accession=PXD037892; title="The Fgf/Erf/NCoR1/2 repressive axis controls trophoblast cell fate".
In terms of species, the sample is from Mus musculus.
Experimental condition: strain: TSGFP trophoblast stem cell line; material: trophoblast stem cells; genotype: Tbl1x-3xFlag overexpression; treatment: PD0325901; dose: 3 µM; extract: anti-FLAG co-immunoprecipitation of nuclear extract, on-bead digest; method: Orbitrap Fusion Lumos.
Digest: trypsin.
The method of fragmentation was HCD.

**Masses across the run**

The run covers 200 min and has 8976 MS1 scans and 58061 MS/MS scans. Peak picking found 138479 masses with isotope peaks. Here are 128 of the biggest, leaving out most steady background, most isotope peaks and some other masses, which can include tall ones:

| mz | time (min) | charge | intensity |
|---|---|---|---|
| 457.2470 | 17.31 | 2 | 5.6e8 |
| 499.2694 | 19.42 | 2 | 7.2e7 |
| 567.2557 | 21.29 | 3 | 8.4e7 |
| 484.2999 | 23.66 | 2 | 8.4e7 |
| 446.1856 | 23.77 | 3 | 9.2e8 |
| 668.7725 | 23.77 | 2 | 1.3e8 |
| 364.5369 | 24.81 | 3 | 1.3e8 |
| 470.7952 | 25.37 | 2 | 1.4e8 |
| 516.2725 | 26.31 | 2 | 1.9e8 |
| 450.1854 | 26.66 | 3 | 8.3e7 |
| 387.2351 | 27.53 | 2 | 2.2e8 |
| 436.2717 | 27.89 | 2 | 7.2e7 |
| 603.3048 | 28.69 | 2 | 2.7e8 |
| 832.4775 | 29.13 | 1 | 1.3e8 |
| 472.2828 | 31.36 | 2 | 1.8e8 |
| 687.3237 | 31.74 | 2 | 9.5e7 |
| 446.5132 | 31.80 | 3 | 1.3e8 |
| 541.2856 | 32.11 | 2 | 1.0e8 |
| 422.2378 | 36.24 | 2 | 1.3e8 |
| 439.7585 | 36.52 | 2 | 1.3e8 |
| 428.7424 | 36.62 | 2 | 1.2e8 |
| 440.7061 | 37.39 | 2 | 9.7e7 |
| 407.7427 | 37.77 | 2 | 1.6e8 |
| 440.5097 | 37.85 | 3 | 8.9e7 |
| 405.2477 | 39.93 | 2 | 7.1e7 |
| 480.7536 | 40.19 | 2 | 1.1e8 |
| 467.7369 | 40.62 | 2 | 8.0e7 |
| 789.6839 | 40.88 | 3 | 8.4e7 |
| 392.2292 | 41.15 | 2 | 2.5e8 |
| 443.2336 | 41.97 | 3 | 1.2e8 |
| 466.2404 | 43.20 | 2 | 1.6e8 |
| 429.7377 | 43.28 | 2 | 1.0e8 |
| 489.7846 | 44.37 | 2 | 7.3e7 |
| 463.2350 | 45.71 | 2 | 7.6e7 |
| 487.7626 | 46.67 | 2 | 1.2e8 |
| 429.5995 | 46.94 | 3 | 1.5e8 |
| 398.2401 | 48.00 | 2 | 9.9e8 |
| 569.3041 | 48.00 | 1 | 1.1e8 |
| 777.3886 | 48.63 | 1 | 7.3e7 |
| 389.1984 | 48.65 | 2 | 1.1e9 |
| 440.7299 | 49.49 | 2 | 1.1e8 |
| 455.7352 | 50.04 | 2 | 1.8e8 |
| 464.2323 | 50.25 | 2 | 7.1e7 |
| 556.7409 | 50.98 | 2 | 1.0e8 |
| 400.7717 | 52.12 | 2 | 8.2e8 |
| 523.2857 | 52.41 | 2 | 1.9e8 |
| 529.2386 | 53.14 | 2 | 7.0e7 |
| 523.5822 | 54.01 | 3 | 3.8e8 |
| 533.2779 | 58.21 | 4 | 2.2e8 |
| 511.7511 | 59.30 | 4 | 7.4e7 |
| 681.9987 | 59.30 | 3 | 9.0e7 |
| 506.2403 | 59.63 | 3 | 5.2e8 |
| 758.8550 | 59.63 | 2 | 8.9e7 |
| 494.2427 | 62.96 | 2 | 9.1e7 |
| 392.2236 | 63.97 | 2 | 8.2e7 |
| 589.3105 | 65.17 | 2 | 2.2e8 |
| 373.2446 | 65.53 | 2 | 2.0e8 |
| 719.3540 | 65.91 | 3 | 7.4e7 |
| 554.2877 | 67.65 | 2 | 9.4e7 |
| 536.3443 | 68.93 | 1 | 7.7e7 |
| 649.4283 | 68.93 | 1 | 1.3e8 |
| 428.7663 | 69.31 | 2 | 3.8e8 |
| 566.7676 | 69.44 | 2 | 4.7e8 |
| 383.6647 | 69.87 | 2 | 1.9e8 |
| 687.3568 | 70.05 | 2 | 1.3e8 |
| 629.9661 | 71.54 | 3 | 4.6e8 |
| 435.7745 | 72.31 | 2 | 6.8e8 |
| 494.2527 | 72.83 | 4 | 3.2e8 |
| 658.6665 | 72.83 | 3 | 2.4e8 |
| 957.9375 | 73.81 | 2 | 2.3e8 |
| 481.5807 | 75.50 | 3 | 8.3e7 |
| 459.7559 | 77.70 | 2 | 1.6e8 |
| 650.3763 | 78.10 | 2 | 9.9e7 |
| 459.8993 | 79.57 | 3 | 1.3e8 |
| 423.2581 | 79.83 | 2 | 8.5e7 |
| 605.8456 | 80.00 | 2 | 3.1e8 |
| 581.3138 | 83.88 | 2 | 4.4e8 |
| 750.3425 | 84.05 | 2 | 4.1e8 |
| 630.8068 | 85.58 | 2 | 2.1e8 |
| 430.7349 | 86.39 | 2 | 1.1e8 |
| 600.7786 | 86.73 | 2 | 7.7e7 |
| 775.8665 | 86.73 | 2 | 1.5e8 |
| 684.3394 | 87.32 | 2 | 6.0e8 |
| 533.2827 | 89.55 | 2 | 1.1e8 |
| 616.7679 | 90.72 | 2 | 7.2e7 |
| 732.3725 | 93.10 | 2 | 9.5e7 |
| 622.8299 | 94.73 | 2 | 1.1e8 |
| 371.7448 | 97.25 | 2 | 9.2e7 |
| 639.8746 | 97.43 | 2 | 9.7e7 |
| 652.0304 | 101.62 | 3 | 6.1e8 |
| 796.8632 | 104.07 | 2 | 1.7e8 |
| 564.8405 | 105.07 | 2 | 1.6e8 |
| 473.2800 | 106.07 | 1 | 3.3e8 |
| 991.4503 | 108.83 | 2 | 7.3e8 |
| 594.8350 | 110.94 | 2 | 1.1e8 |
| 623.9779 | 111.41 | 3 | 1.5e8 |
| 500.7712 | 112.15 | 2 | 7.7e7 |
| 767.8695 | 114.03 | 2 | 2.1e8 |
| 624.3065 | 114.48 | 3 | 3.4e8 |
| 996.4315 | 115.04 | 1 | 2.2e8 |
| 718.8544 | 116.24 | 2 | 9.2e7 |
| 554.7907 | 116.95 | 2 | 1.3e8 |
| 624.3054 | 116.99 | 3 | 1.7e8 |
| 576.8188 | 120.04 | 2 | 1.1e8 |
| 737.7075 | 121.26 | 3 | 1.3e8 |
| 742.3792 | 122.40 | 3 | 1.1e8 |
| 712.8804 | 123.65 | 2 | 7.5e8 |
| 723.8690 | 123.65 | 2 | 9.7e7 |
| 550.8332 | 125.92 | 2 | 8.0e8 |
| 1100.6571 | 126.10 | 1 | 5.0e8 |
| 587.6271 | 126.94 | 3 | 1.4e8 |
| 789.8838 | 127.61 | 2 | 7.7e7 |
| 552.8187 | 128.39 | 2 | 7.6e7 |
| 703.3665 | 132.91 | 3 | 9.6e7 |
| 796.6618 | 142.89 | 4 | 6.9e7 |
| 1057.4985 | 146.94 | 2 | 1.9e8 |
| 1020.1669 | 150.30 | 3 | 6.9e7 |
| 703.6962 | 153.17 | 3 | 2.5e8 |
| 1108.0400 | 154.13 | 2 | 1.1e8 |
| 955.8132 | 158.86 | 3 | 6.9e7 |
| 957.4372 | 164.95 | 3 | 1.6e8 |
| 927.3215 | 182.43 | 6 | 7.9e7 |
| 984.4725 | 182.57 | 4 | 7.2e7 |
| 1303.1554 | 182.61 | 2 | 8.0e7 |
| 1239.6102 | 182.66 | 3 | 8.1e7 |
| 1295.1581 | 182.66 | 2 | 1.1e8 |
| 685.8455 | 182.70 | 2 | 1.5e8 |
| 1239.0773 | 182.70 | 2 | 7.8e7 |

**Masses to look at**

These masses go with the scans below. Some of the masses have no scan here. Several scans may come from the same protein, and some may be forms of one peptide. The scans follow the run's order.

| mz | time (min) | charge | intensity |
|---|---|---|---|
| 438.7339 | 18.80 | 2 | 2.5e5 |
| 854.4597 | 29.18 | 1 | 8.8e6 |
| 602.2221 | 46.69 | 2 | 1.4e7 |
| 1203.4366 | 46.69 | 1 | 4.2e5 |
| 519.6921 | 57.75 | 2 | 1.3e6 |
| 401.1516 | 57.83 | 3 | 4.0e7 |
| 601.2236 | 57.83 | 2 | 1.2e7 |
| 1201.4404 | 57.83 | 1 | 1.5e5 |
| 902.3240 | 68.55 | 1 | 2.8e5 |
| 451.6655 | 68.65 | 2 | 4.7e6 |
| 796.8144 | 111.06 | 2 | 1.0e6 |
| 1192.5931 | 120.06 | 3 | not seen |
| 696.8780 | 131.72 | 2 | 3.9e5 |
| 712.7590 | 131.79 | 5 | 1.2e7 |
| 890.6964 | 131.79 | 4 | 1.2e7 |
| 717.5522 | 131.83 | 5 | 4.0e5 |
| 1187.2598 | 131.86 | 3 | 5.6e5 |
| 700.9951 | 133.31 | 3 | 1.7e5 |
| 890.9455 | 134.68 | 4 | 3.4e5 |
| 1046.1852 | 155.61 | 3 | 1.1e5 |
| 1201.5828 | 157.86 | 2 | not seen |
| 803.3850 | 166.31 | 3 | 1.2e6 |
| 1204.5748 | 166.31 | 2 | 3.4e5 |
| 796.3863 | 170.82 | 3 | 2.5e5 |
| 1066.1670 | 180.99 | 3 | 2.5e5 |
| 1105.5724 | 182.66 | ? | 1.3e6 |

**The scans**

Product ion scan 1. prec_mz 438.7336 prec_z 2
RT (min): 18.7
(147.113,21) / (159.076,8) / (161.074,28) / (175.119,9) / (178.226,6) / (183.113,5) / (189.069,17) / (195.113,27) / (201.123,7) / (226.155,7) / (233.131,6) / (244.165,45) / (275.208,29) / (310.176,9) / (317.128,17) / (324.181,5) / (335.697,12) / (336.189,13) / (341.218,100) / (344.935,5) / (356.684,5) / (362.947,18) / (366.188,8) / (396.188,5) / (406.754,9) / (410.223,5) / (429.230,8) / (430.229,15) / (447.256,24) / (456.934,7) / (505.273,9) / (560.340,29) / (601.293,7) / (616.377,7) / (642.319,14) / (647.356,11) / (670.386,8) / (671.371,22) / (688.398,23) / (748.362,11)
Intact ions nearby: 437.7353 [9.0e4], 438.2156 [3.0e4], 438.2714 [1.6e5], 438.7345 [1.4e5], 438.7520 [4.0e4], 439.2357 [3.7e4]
Peak annotations:
- 147.11: y1 +K
- 275.21: y2 +K
- 447.26: y4 +GD
- 560.34: y5 +L
- 688.40: y6 +Q
- 410.22: y7++ +M
- 189.07: b2 +GM
- 317.13: b3 +Q
- 670.39: y6-H2O
- 671.37: y6-NH3
- 335.70: y6-H2O++
- 336.19: y6-NH3++
- 161.07: a2
Putative IDs:
* GMQLGDKK (99%)
Protein: Splicing factor U2AF 65 kDa subunit (U2af2, P26369)

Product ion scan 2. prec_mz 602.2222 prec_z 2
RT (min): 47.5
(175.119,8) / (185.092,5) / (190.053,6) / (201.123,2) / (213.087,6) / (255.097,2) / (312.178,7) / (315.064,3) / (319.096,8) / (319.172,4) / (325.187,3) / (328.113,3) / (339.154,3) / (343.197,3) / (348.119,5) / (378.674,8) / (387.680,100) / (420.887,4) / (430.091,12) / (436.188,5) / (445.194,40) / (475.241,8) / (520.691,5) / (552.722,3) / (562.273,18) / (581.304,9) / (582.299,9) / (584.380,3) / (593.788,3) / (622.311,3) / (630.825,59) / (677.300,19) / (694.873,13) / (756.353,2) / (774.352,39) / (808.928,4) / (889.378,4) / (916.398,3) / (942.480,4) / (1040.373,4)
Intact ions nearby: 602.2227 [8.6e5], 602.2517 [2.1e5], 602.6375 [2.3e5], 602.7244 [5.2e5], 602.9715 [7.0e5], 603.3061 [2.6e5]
Peak annotations:
- 175.12: y1 +R
- 312.18: y2 +H
- 475.24: y3 +Y
- 562.27: y4 +S
- 677.30: y5 +D
- 339.15: y5++
- 774.35: y6 +P
- 387.68: y6++
- 889.38: y7 +D
- 445.19: y7++
- 1040.37: y8 +C[Trioxidation]
- 520.69: y8++
- 315.06: b2 +YC[Trioxidation]
- 430.09: b3 +D
- 378.67: y6-H2O++
- 436.19: y7-H2O++
- 185.09: internal-DP-CO
- 213.09: internal-DP
- 328.11: internal-DPD
Putative IDs:
* YC[Trioxidation]DPDSYHR (90%)
Protein: Splicing factor U2AF 65 kDa subunit (U2af2, P26369)

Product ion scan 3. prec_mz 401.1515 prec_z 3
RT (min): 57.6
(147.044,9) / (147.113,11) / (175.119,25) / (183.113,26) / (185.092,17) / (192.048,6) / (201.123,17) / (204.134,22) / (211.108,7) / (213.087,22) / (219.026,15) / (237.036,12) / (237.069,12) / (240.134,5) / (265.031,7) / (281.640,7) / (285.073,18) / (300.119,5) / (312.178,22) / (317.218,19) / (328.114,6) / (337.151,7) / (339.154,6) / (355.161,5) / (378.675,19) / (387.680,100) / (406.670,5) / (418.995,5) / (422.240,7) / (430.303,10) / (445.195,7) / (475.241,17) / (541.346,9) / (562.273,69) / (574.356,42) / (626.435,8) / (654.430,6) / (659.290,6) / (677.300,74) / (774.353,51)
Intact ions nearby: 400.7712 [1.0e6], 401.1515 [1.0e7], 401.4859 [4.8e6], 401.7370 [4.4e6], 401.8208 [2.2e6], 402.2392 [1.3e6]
Compared with scan 2, the neutral mass is about 2.00 Da lighter. Shared peaks include scan 2's y2, y3, y4, y5, y5++, y6, y6++ and y7++.
Peak annotations:
- 175.12: y1 +R
- 312.18: y2 +H
- 475.24: y3 +Y
- 562.27: y4 +S
- 281.64: y4++
- 677.30: y5 +D
- 339.15: y5++
- 774.35: y6 +P
- 387.68: y6++
- 445.20: y7++ +D
- 659.29: y5-H2O
- 378.68: y6-H2O++
- 285.07: a2
- 185.09: internal-DP-CO
- 213.09: internal-DP
- 237.04: internal-C[Methylthio]D-CO
- 265.03: internal-C[Methylthio]D
- 300.12: internal-PDS
- 328.11: internal-DPD
Putative IDs:
* YC[Methylthio]DPDSYHR (99%)
Protein: Splicing factor U2AF 65 kDa subunit (U2af2, P26369)

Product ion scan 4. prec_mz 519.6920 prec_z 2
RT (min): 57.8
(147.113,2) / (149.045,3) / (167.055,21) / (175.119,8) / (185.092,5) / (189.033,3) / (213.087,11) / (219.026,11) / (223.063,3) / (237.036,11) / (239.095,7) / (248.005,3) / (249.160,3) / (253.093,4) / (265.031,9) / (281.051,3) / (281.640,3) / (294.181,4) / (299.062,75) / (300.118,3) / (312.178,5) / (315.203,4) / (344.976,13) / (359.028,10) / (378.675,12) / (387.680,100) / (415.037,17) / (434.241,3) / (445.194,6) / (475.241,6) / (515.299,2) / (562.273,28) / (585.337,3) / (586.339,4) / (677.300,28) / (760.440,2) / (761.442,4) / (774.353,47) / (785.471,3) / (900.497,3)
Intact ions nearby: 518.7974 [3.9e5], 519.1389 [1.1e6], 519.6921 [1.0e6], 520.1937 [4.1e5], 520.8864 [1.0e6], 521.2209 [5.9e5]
Against scan 3, the neutral mass is about 163.06 Da lighter. The peaks in common include scan 3's y2, y3, y4, y4++, y5, y6, y6++ and y7++.
Peak annotations:
- 175.12: y1 +R
- 312.18: y2 +H
- 475.24: y3 +Y
- 562.27: y4 +S
- 281.64: y4++
- 677.30: y5 +D
- 774.35: y6 +P
- 387.68: y6++
- 445.19: y7++ +D
- 265.03: b2 +C[Methylthio]D
- 378.68: y6-H2O++
- 237.04: a2
- 185.09: internal-DP-CO
- 213.09: internal-DP
- 300.12: internal-PDS
Putative IDs:
* C[Methylthio]DPDSYHR (99%)
Protein: Splicing factor U2AF 65 kDa subunit (U2af2, P26369)

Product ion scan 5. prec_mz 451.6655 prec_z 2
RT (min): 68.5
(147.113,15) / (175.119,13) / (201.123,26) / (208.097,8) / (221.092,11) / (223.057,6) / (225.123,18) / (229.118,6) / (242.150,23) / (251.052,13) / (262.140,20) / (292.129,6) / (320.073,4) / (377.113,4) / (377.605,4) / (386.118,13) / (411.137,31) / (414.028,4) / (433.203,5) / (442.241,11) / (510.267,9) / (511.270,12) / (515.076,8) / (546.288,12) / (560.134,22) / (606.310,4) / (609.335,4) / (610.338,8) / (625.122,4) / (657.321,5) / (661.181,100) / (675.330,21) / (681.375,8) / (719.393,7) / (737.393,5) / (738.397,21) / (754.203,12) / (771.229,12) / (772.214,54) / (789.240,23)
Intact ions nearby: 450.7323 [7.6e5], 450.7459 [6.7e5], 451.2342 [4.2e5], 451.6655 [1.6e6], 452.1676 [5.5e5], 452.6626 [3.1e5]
Peak annotations:
- 147.11: y1 +K
- 262.14: y2 +D
- 411.14: y3 +C[Methylthio]
- 560.13: y4 +C[Methylthio]
- 661.18: y5 +T
- 789.24: y6 +Q
- 242.15: b2 +LQ
- 771.23: y6-H2O
- 772.21: y6-NH3
- 386.12: y6-H2O++
- 225.12: b2-NH3
- 223.06: internal-TC[Methylthio]-CO
- 251.05: internal-TC[Methylthio]
- 414.03: internal-C[Methylthio]C[Methylthio]D
- 515.08: internal-TC[Methylthio]C[Methylthio]D
Putative IDs:
* LQTC[Methylthio]C[Methylthio]DK (90%)
Probably co-isolated: YGAVTFSR/2 at m/z 450.73, with y1 175.12, b2 221.09, b3 292.13, y4 510.27, y5 609.34, y7 737.39

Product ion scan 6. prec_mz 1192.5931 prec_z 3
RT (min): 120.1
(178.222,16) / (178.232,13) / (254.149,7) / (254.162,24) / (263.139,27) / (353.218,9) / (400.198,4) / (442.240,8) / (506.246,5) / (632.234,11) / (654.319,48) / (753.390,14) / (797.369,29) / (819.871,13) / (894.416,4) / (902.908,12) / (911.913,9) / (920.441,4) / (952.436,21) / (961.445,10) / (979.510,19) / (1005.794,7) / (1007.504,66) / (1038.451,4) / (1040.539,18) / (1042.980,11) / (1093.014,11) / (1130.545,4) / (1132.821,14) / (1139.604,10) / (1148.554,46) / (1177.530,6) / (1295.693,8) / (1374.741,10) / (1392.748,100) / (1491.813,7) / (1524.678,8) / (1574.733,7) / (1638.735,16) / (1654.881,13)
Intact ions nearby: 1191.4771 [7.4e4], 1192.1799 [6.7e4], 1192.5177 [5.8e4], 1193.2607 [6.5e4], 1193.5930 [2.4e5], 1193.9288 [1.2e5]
Peak annotations:
- 442.24: y4
- 654.32: y6 +PD
- 753.39: y7 +V
- 1040.54: y10 +STV
- 1139.60: y11 +V
- 1295.69: y13 +GV
- 1392.75: y14 +P
- 1491.81: y15 +V
- 1654.88: y16 +Y
- 254.16: b2 +RP
- 506.25: b4 +HD
- 797.37: b6 +YQ
- 894.42: b7 +P
- 1007.50: b8 +L
- 1524.68: b13
- 1638.74: b14 +N
- 819.87: b14++
- 911.91: b16++ +PS
- 961.45: b17++ +V
- 1042.98: b18++ +Y
- 1374.74: y14-H2O
- 1574.73: b14-CH4SO
- 902.91: b16-H2O++
- 952.44: b17-H2O++
- 979.51: a8
- 254.15: internal-VPG
- 263.14: internal-VY
- 353.22: internal-VPGV
- 632.23: internal-PGM[Oxidation]SEN
Putative IDs:
* RPHDYQPLPGM[Oxidation]SENPSVYVPGVVSTVVPDSAHK (98%)
Protein: Splicing factor U2AF 65 kDa subunit (U2af2, P26369)

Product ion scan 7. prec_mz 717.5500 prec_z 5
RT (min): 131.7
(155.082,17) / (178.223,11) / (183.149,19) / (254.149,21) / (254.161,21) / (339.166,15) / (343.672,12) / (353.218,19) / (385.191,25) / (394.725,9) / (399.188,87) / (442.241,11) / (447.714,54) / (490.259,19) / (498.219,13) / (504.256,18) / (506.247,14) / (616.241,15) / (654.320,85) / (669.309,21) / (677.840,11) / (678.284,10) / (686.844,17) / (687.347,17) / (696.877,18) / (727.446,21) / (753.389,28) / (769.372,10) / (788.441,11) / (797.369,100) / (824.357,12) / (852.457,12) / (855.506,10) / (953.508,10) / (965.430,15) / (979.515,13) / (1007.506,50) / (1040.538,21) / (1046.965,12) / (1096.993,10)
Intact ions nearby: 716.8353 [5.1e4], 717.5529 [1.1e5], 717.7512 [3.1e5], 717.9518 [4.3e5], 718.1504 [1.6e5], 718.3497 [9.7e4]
Peak annotations:
- 442.24: y4
- 654.32: y6 +PD
- 753.39: y7 +V
- 852.46: y8 +V
- 953.51: y9 +T
- 1040.54: y10 +S
- 696.88: y14++
- 254.16: b2 +RP
- 506.25: b4 +HD
- 669.31: b5 +Y
- 797.37: b6 +Q
- 399.19: b6++
- 447.71: b7++ +P
- 1007.51: b8 +L
- 504.26: b8++
- 965.43: b17++
- 1046.97: b18++ +Y
- 769.37: a6
- 979.52: a8
- 155.08: internal-PG
- 254.15: internal-VPG
- 353.22: internal-VPGV
Putative IDs:
* RPHDYQPLPGMSENPSVYVPGVVSTVVPDSAHK with an aluminium ion in place of three protons (+23.958 Da); the site is not settled (40%)
Protein: Splicing factor U2AF 65 kDa subunit (U2af2, P26369), if the peptide is right

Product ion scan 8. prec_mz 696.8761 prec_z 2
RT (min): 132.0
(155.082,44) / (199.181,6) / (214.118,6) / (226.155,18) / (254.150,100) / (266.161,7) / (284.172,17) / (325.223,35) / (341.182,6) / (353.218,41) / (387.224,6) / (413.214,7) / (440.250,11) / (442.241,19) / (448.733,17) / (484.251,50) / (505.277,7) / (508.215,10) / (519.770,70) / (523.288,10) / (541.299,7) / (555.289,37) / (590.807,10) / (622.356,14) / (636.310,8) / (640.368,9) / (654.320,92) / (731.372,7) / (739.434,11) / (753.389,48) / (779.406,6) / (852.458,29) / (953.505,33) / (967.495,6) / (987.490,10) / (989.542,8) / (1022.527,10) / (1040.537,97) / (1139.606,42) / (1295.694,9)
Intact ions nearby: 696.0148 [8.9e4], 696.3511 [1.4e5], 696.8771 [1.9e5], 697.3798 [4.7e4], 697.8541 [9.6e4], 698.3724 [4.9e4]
Compared with scan 6, this peptide measures about 2183.02 Da lighter. The peaks in common include that scan's y4, y6, y7, y10, y11 and y13.
Peak annotations:
- 284.17: y2 +HK
- 442.24: y4 +SA
- 654.32: y6 +PD
- 753.39: y7 +V
- 852.46: y8 +V
- 953.51: y9 +T
- 1040.54: y10 +S
- 1139.61: y11 +V
- 1295.69: y13 +GV
- 155.08: b2 +PG
- 254.15: b3 +V
- 353.22: b4 +V
- 440.25: b5 +S
- 541.30: b6 +T
- 640.37: b7 +V
- 739.43: b8 +V
- 266.16: y2-H2O
- 636.31: y6-H2O
- 1022.53: y10-H2O
- 523.29: b6-H2O
- 622.36: b7-H2O
- 226.16: a3
- 325.22: a4
- 387.22: internal-VVST
- 508.22: internal-PDSAH
Putative IDs:
* PGVVSTVVPDSAHK (99%)
Protein: Splicing factor U2AF 65 kDa subunit (U2af2, P26369)

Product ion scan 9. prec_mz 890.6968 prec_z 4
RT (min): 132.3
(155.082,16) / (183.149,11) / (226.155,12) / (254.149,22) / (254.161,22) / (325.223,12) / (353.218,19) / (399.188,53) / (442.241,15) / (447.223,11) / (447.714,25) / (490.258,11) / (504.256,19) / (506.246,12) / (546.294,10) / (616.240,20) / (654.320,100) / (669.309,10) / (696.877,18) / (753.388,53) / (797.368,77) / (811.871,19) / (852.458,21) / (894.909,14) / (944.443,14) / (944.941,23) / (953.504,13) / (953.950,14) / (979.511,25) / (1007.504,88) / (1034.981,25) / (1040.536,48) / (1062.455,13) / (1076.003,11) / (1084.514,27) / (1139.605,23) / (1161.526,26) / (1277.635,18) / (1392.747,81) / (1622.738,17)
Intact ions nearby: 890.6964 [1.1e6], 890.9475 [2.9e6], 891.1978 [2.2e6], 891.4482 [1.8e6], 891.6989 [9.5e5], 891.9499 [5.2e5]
Compared with scan 6, this peptide measures about 16.00 Da lighter. Recurring here: scan 6's b6, b8, y4, y6, y7, y10, y11 and y14. Moved by the same mass, divided by the ion's charge: that scan's b14 to 1622.74, b14++ to 811.87, b18++ to 1034.98.
Peak annotations:
- 442.24: y4
- 654.32: y6 +PD
- 753.39: y7 +V
- 852.46: y8 +V
- 953.50: y9 +T
- 1040.54: y10 +S
- 1139.61: y11 +V
- 1392.75: y14 +PGV
- 696.88: y14++
- 254.16: b2 +RP
- 506.25: b4 +HD
- 669.31: b5 +Y
- 797.37: b6 +Q
- 399.19: b6++
- 447.71: b7++ +P
- 1007.50: b8 +L
- 504.26: b8++
- 1622.74: b14
- 811.87: b14++
- 1034.98: b18++
- 1084.51: b19++ +V
- 894.91: b16-H2O++
- 944.44: b17-H2O++
- 944.94: b17-NH3++
- 1076.00: b19-NH3++
- 979.51: a8
- 155.08: internal-PG
- 254.15: internal-VPG
- 353.22: internal-VPGV
- 447.22: internal-PSVY
- 546.29: internal-PSVYV
- 616.24: internal-PGMSEN
Putative IDs:
* RPHDYQPLPGMSENPSVYVPGVVSTVVPDSAHK (99%)
Protein: Splicing factor U2AF 65 kDa subunit (U2af2, P26369)

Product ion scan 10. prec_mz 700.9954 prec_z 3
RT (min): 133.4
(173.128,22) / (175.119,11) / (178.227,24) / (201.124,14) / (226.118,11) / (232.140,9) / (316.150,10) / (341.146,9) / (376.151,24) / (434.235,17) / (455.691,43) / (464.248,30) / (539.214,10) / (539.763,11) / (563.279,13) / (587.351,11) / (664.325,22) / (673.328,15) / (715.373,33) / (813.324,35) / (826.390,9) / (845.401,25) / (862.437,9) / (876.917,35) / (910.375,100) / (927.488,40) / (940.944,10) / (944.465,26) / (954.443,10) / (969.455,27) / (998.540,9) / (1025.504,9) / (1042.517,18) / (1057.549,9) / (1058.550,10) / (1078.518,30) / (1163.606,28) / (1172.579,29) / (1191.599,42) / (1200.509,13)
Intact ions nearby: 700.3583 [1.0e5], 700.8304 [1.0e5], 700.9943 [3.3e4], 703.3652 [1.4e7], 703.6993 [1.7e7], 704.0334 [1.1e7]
Peak annotations:
- 175.12: y1 +R
- 434.24: y4 +GTT
- 664.33: y6 +TE
- 813.32: y7 +C[Methylthio]
- 910.38: y8 +P
- 455.69: y8++
- 826.39: y14++
- 876.92: y15++ +T
- 940.94: y16++ +Q
- 969.46: y17++ +G
- 563.28: b5
- 1078.52: b9
- 539.76: b9++
- 1191.60: b10 +L
- 1163.61: a10
Putative IDs:
* YGQTLRPIC[Methylthio]LPC[Methylthio]TEGTTR (99%)
Protein: Complement factor B (Cfb, P04186)

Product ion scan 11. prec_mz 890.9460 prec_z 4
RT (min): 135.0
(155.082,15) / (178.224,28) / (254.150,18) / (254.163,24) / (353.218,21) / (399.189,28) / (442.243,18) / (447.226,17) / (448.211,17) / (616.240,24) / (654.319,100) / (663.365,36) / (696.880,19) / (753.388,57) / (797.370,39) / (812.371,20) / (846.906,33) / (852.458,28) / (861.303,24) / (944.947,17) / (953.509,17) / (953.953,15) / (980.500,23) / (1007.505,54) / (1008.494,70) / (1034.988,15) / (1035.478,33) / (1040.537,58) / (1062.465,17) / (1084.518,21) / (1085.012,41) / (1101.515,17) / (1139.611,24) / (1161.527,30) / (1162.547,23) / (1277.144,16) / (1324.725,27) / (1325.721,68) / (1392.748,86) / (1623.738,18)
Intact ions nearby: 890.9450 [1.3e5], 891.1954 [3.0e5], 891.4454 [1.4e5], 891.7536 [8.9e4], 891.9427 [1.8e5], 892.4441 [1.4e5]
Relative to scan 9, this peptide measures about 1.00 Da heavier. Recurring here: that scan's y6, y7, y8, y9, y10, y11, y14 and y14++. Moved by the same mass, divided by the ion's charge: scan 9's b14 to 1623.74, b14++ to 812.37, b18++ to 1035.48, b19++ to 1085.01.
Peak annotations:
- 442.24: y4
- 654.32: y6 +PD
- 753.39: y7 +V
- 852.46: y8 +V
- 953.51: y9 +T
- 1040.54: y10 +S
- 1139.61: y11 +V
- 1392.75: y14 +PGV
- 696.88: y14++
- 254.16: b2 +RP
- 797.37: b6
- 399.19: b6++
- 1007.51: b8 +PL
- 1623.74: b14
- 812.37: b14++
- 953.95: b17++ +PSV
- 1035.48: b18++ +Y
- 1085.01: b19++ +V
- 944.95: b17-H2O++
- 155.08: internal-PG
- 254.15: internal-VPG
- 353.22: internal-VPGV
- 447.23: internal-PSVY
Putative IDs:
* RPHDYQPLPGMSEN[Deamidated]PSVYVPGVVSTVVPDSAHK (55%)
* RPHDYQPLPGMSENPSVYVPGVVSTVVPDSAHK with an M+1 precursor (10%)
Protein: Splicing factor U2AF 65 kDa subunit (U2af2, P26369), if the peptide is right

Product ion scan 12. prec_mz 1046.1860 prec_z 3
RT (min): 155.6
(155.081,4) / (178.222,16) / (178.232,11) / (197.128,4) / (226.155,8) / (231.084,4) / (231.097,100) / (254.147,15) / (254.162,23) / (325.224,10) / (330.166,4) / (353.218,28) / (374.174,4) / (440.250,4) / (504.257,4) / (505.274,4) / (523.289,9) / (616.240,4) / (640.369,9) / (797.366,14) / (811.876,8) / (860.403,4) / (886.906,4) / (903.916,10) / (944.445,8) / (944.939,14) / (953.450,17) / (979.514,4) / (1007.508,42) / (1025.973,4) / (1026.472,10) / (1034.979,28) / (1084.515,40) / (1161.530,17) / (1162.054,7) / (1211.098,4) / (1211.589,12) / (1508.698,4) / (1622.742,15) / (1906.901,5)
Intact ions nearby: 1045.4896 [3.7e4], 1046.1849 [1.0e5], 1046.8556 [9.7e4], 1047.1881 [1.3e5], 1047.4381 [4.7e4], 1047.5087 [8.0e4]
Compared with scan 9, the neutral mass is about 423.22 Da lighter. Shared peaks include that scan's b2, b6, b8, b8++, b14, b14++, b18++ and b19++. Moved by the same mass: scan 9's y6 to 231.10 (y2 here), y7 to 330.17 (y3 here).
Peak annotations:
- 231.10: y2 +PD
- 330.17: y3 +V
- 254.16: b2 +RP
- 797.37: b6
- 1007.51: b8 +PL
- 504.26: b8++
- 1508.70: b13
- 1622.74: b14 +N
- 811.88: b14++
- 860.40: b15++ +P
- 903.92: b16++ +S
- 953.45: b17++ +V
- 1034.98: b18++ +Y
- 1084.52: b19++ +V
- 1211.10: b22++ +PGV
- 944.45: b17-H2O++
- 944.94: b17-NH3++
- 1025.97: b18-H2O++
- 1026.47: b18-NH3++
- 979.51: a8
- 155.08: internal-PG
- 197.13: internal-VP
- 353.22: internal-VPGV
- 440.25: internal-PGVVS
- 616.24: internal-PGMSEN
Putative IDs:
* RPHDYQPLPGMSENPSVYVPGVVSTVVPD (99%)
Protein: Splicing factor U2AF 65 kDa subunit (U2af2, P26369)

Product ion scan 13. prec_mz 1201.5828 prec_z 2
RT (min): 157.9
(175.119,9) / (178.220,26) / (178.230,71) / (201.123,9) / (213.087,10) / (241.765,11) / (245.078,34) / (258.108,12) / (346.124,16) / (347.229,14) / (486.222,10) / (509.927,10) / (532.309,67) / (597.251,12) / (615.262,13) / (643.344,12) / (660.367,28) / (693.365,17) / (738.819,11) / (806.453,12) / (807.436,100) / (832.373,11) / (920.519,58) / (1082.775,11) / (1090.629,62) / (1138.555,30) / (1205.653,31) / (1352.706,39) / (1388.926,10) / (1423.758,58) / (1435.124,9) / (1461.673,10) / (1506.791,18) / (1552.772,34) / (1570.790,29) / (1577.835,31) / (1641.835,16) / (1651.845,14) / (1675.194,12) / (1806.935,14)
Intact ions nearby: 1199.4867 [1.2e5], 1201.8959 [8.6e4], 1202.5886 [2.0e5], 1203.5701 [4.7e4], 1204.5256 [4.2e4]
Peak annotations:
- 347.23: y3 +SLK
- 532.31: y5 +GQ
- 660.37: y6 +Q
- 807.44: y7 +F
- 920.52: y8 +I
- 1090.63: y10 +GI
- 1205.65: y11 +D
- 1423.76: y13 +AF
- 1570.79: y14 +M[Oxidation]
- 1641.84: y15 +A
- 832.37: b8
- 643.34: y6-NH3
- 1506.79: y14-CH4SO
- 1552.77: y14-H2O
- 1577.84: y15-CH4SO
- 1806.94: y17-CH4SO
- 615.26: b6-H2O
- 201.12: internal-SL
- 245.08: internal-DE
- 346.12: internal-DET
Putative IDs:
* SVDETTQAM[Oxidation]AFDGIIFQGQSLK (99%)
Protein: Splicing factor U2AF 65 kDa subunit (U2af2, P26369)

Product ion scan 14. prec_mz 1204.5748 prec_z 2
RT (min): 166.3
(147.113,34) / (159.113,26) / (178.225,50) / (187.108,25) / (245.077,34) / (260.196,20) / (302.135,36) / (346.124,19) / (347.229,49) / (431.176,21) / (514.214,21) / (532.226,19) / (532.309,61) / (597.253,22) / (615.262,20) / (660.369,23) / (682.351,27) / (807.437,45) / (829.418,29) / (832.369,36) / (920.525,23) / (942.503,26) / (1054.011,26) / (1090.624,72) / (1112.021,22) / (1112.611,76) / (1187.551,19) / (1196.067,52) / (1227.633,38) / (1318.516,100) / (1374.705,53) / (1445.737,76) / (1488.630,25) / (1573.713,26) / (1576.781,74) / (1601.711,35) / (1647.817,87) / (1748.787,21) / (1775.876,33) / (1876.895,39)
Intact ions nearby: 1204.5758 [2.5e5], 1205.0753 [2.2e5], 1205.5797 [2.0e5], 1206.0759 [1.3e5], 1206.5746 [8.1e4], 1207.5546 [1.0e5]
Relative to scan 13, this peptide measures about 5.98 Da heavier. Recurring here: scan 13's b8, y3, y5, y6, y7, y8 and y10. Shifted by that mass: scan 13's y14 to 1576.78, y15 to 1647.82.
Peak annotations:
- 147.11: y1 +K
- 260.20: y2 +L
- 347.23: y3 +S
- 532.31: y5 +GQ
- 660.37: y6 +Q
- 807.44: y7 +F
- 920.53: y8 +I
- 1090.62: y10 +GI
- 1227.63: y11 +D[Cation:Na]
- 1374.71: y12 +F
- 1445.74: y13 +A
- 1576.78: y14 +M
- 1647.82: y15 +A
- 1775.88: y16 +Q
- 1054.01: y19++ +ETT
- 187.11: b2 +SV
- 302.14: b3 +D
- 431.18: b4 +E
- 532.23: b5 +T
- 832.37: b8 +TQA
- 1318.52: b12
- 1488.63: b14 +GI
- 1601.71: b15 +I
- 1748.79: b16 +F
- 514.21: b5-H2O
- 615.26: b6-H2O
- 159.11: a2
- 1573.71: a15
- 1196.07: parent-NH3++
- 245.08: internal-DE
- 346.12: internal-DET
Putative IDs:
* SVDETTQAMAFDGIIFQGQSLK, carrying a sodium ion in place of a proton (+21.982 Da) at an undetermined site (90%)
Protein: Splicing factor U2AF 65 kDa subunit (U2af2, P26369)

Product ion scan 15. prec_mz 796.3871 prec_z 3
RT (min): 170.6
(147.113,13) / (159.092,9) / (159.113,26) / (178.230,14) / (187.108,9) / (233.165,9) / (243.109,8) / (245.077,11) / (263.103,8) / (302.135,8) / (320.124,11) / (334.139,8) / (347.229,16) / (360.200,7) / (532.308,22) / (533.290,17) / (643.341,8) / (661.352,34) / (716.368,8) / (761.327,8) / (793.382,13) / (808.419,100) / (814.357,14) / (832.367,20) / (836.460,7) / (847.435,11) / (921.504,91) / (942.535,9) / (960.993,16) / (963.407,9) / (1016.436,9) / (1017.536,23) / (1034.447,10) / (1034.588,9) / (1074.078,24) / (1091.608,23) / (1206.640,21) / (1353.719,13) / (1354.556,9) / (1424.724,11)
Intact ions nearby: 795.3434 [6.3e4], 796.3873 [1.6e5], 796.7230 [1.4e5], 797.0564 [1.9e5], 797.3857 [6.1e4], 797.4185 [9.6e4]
Against scan 13, this peptide measures about 15.01 Da lighter. Shared peaks include that scan's b8, y3 and y5.
Peak annotations:
- 147.11: y1 +K
- 347.23: y3 +SL
- 532.31: y5 +GQ
- 661.35: y6 +Q[Deamidated]
- 808.42: y7 +F
- 921.50: y8 +I
- 1034.59: y9 +I
- 1091.61: y10 +G
- 1206.64: y11 +D
- 187.11: b2 +SV
- 302.14: b3 +D
- 761.33: b7
- 832.37: b8 +A
- 963.41: b9 +M
- 1034.45: b10 +A
- 643.34: y6-H2O
- 814.36: b8-H2O
- 1016.44: b10-H2O
- 159.11: a2
- 245.08: internal-DE
- 263.10: internal-FD
- 320.12: internal-FDG
- 334.14: internal-AFD
Putative IDs:
* SVDETTQAMAFDGIIFQ[Deamidated]GQSLK (75%)
* SVDETTQAMAFDGIIFQGQ[Deamidated]SLK (25%)
Localization is not certain.
Protein: Splicing factor U2AF 65 kDa subunit (U2af2, P26369)

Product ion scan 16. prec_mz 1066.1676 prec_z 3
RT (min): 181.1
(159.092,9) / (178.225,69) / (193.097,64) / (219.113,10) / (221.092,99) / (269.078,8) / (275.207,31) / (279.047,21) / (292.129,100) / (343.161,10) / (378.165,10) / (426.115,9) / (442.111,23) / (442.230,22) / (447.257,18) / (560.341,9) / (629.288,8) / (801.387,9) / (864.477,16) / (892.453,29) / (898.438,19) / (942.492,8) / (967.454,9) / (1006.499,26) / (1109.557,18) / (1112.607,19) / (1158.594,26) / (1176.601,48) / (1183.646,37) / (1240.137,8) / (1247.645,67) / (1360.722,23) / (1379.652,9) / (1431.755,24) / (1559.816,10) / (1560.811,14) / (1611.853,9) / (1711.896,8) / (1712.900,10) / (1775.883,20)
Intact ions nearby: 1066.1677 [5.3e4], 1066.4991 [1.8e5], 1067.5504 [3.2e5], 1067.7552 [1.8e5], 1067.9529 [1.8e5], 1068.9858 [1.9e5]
Peak annotations:
- 275.21: y2 +KK
- 447.26: y4 +GD
- 560.34: y5 +L
- 892.45: y8 +GM[Oxidation]Q
- 1006.50: y9 +N
- 1176.60: y11 +GL
- 1247.65: y12 +A
- 1360.72: y13 +I
- 1431.76: y14 +A
- 1559.82: y15 +Q
- 1775.88: y17 +TD
- 1158.59: y22++
- 1240.14: y23++ +Y
- 221.09: b2 +GY
- 292.13: b3 +A
- 1112.61: y11-CH4SO
- 1183.65: y12-CH4SO
- 1711.90: y17-CH4SO
- 193.10: a2
- 219.11: internal-AF
- 279.05: internal-C[Methylthio]E
- 343.16: internal-DIN
- 378.17: internal-YVD
- 426.12: internal-FC[Methylthio]E
- 442.11: internal-C[Methylthio]EY
- 442.23: internal-VDIN
- 1560.81: y15 isotope
- 1712.90: y17-CH4SO isotope
Putative IDs:
* GYAFC[Methylthio]EYVDINVTDQAIAGLNGM[Oxidation]QLGDKK with an M+1 precursor (99%)
Protein: Splicing factor U2AF 65 kDa subunit (U2af2, P26369)

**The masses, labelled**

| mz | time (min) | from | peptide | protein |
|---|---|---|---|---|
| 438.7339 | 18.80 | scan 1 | GMQLGDKK | U2af2 |
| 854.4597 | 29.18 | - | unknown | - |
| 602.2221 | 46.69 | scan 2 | YC[Trioxidation]DPDSYHR | U2af2 |
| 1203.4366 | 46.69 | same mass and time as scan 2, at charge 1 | YC[Trioxidation]DPDSYHR | U2af2 |
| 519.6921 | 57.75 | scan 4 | C[Methylthio]DPDSYHR | U2af2 |
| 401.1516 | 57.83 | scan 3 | YC[Methylthio]DPDSYHR | U2af2 |
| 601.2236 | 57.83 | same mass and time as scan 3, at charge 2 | YC[Methylthio]DPDSYHR | U2af2 |
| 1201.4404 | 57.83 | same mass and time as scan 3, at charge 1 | YC[Methylthio]DPDSYHR | U2af2 |
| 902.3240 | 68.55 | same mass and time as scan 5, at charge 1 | LQTC[Methylthio]C[Methylthio]DK | - |
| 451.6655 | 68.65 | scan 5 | LQTC[Methylthio]C[Methylthio]DK | - |
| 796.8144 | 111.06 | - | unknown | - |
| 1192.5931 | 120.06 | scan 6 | RPHDYQPLPGM[Oxidation]SENPSVYVPGVVSTVVPDSAHK | U2af2 |
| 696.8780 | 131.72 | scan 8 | PGVVSTVVPDSAHK | U2af2 |
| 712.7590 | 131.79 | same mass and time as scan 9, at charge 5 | RPHDYQPLPGMSENPSVYVPGVVSTVVPDSAHK | U2af2 |
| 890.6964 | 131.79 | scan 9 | RPHDYQPLPGMSENPSVYVPGVVSTVVPDSAHK | U2af2 |
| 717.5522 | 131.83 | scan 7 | RPHDYQPLPGMSENPSVYVPGVVSTVVPDSAHK plus an aluminium ion in place of three protons (+23.958 Da), site not determined (only a guess) | U2af2, if the peptide is right |
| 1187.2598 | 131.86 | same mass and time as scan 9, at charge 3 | RPHDYQPLPGMSENPSVYVPGVVSTVVPDSAHK | U2af2 |
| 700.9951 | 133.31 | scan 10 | YGQTLRPIC[Methylthio]LPC[Methylthio]TEGTTR | Cfb |
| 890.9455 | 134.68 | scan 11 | RPHDYQPLPGMSEN[Deamidated]PSVYVPGVVSTVVPDSAHK (uncertain) | U2af2, if the peptide is right |
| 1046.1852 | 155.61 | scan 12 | RPHDYQPLPGMSENPSVYVPGVVSTVVPD | U2af2 |
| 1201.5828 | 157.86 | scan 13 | SVDETTQAM[Oxidation]AFDGIIFQGQSLK | U2af2 |
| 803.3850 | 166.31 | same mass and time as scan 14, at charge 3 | SVDETTQAMAFDGIIFQGQSLK, carrying a sodium ion in place of a proton (+21.982 Da) at an undetermined site | U2af2 |
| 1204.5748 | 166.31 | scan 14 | SVDETTQAMAFDGIIFQGQSLK plus a sodium ion in place of a proton (+21.982 Da), site not determined | U2af2 |
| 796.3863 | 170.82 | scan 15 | SVDETTQAMAFDGIIFQ[Deamidated]GQSLK (site uncertain) | U2af2 |
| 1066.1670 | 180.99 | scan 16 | GYAFC[Methylthio]EYVDINVTDQAIAGLNGM[Oxidation]QLGDKK with an M+1 precursor | U2af2 |
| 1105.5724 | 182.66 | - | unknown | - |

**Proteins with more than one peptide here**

- Scans 1, 2, 3, 4, 6, 8, 9, 12, 13, 14, 15 and 16: 8 peptides of Splicing factor U2AF 65 kDa subunit (U2af2, P26369). These scans cover residues 204-225, 228-260, 301-329 and 463-471 of its 475 residues. Scans 7 and 11 may belong here too.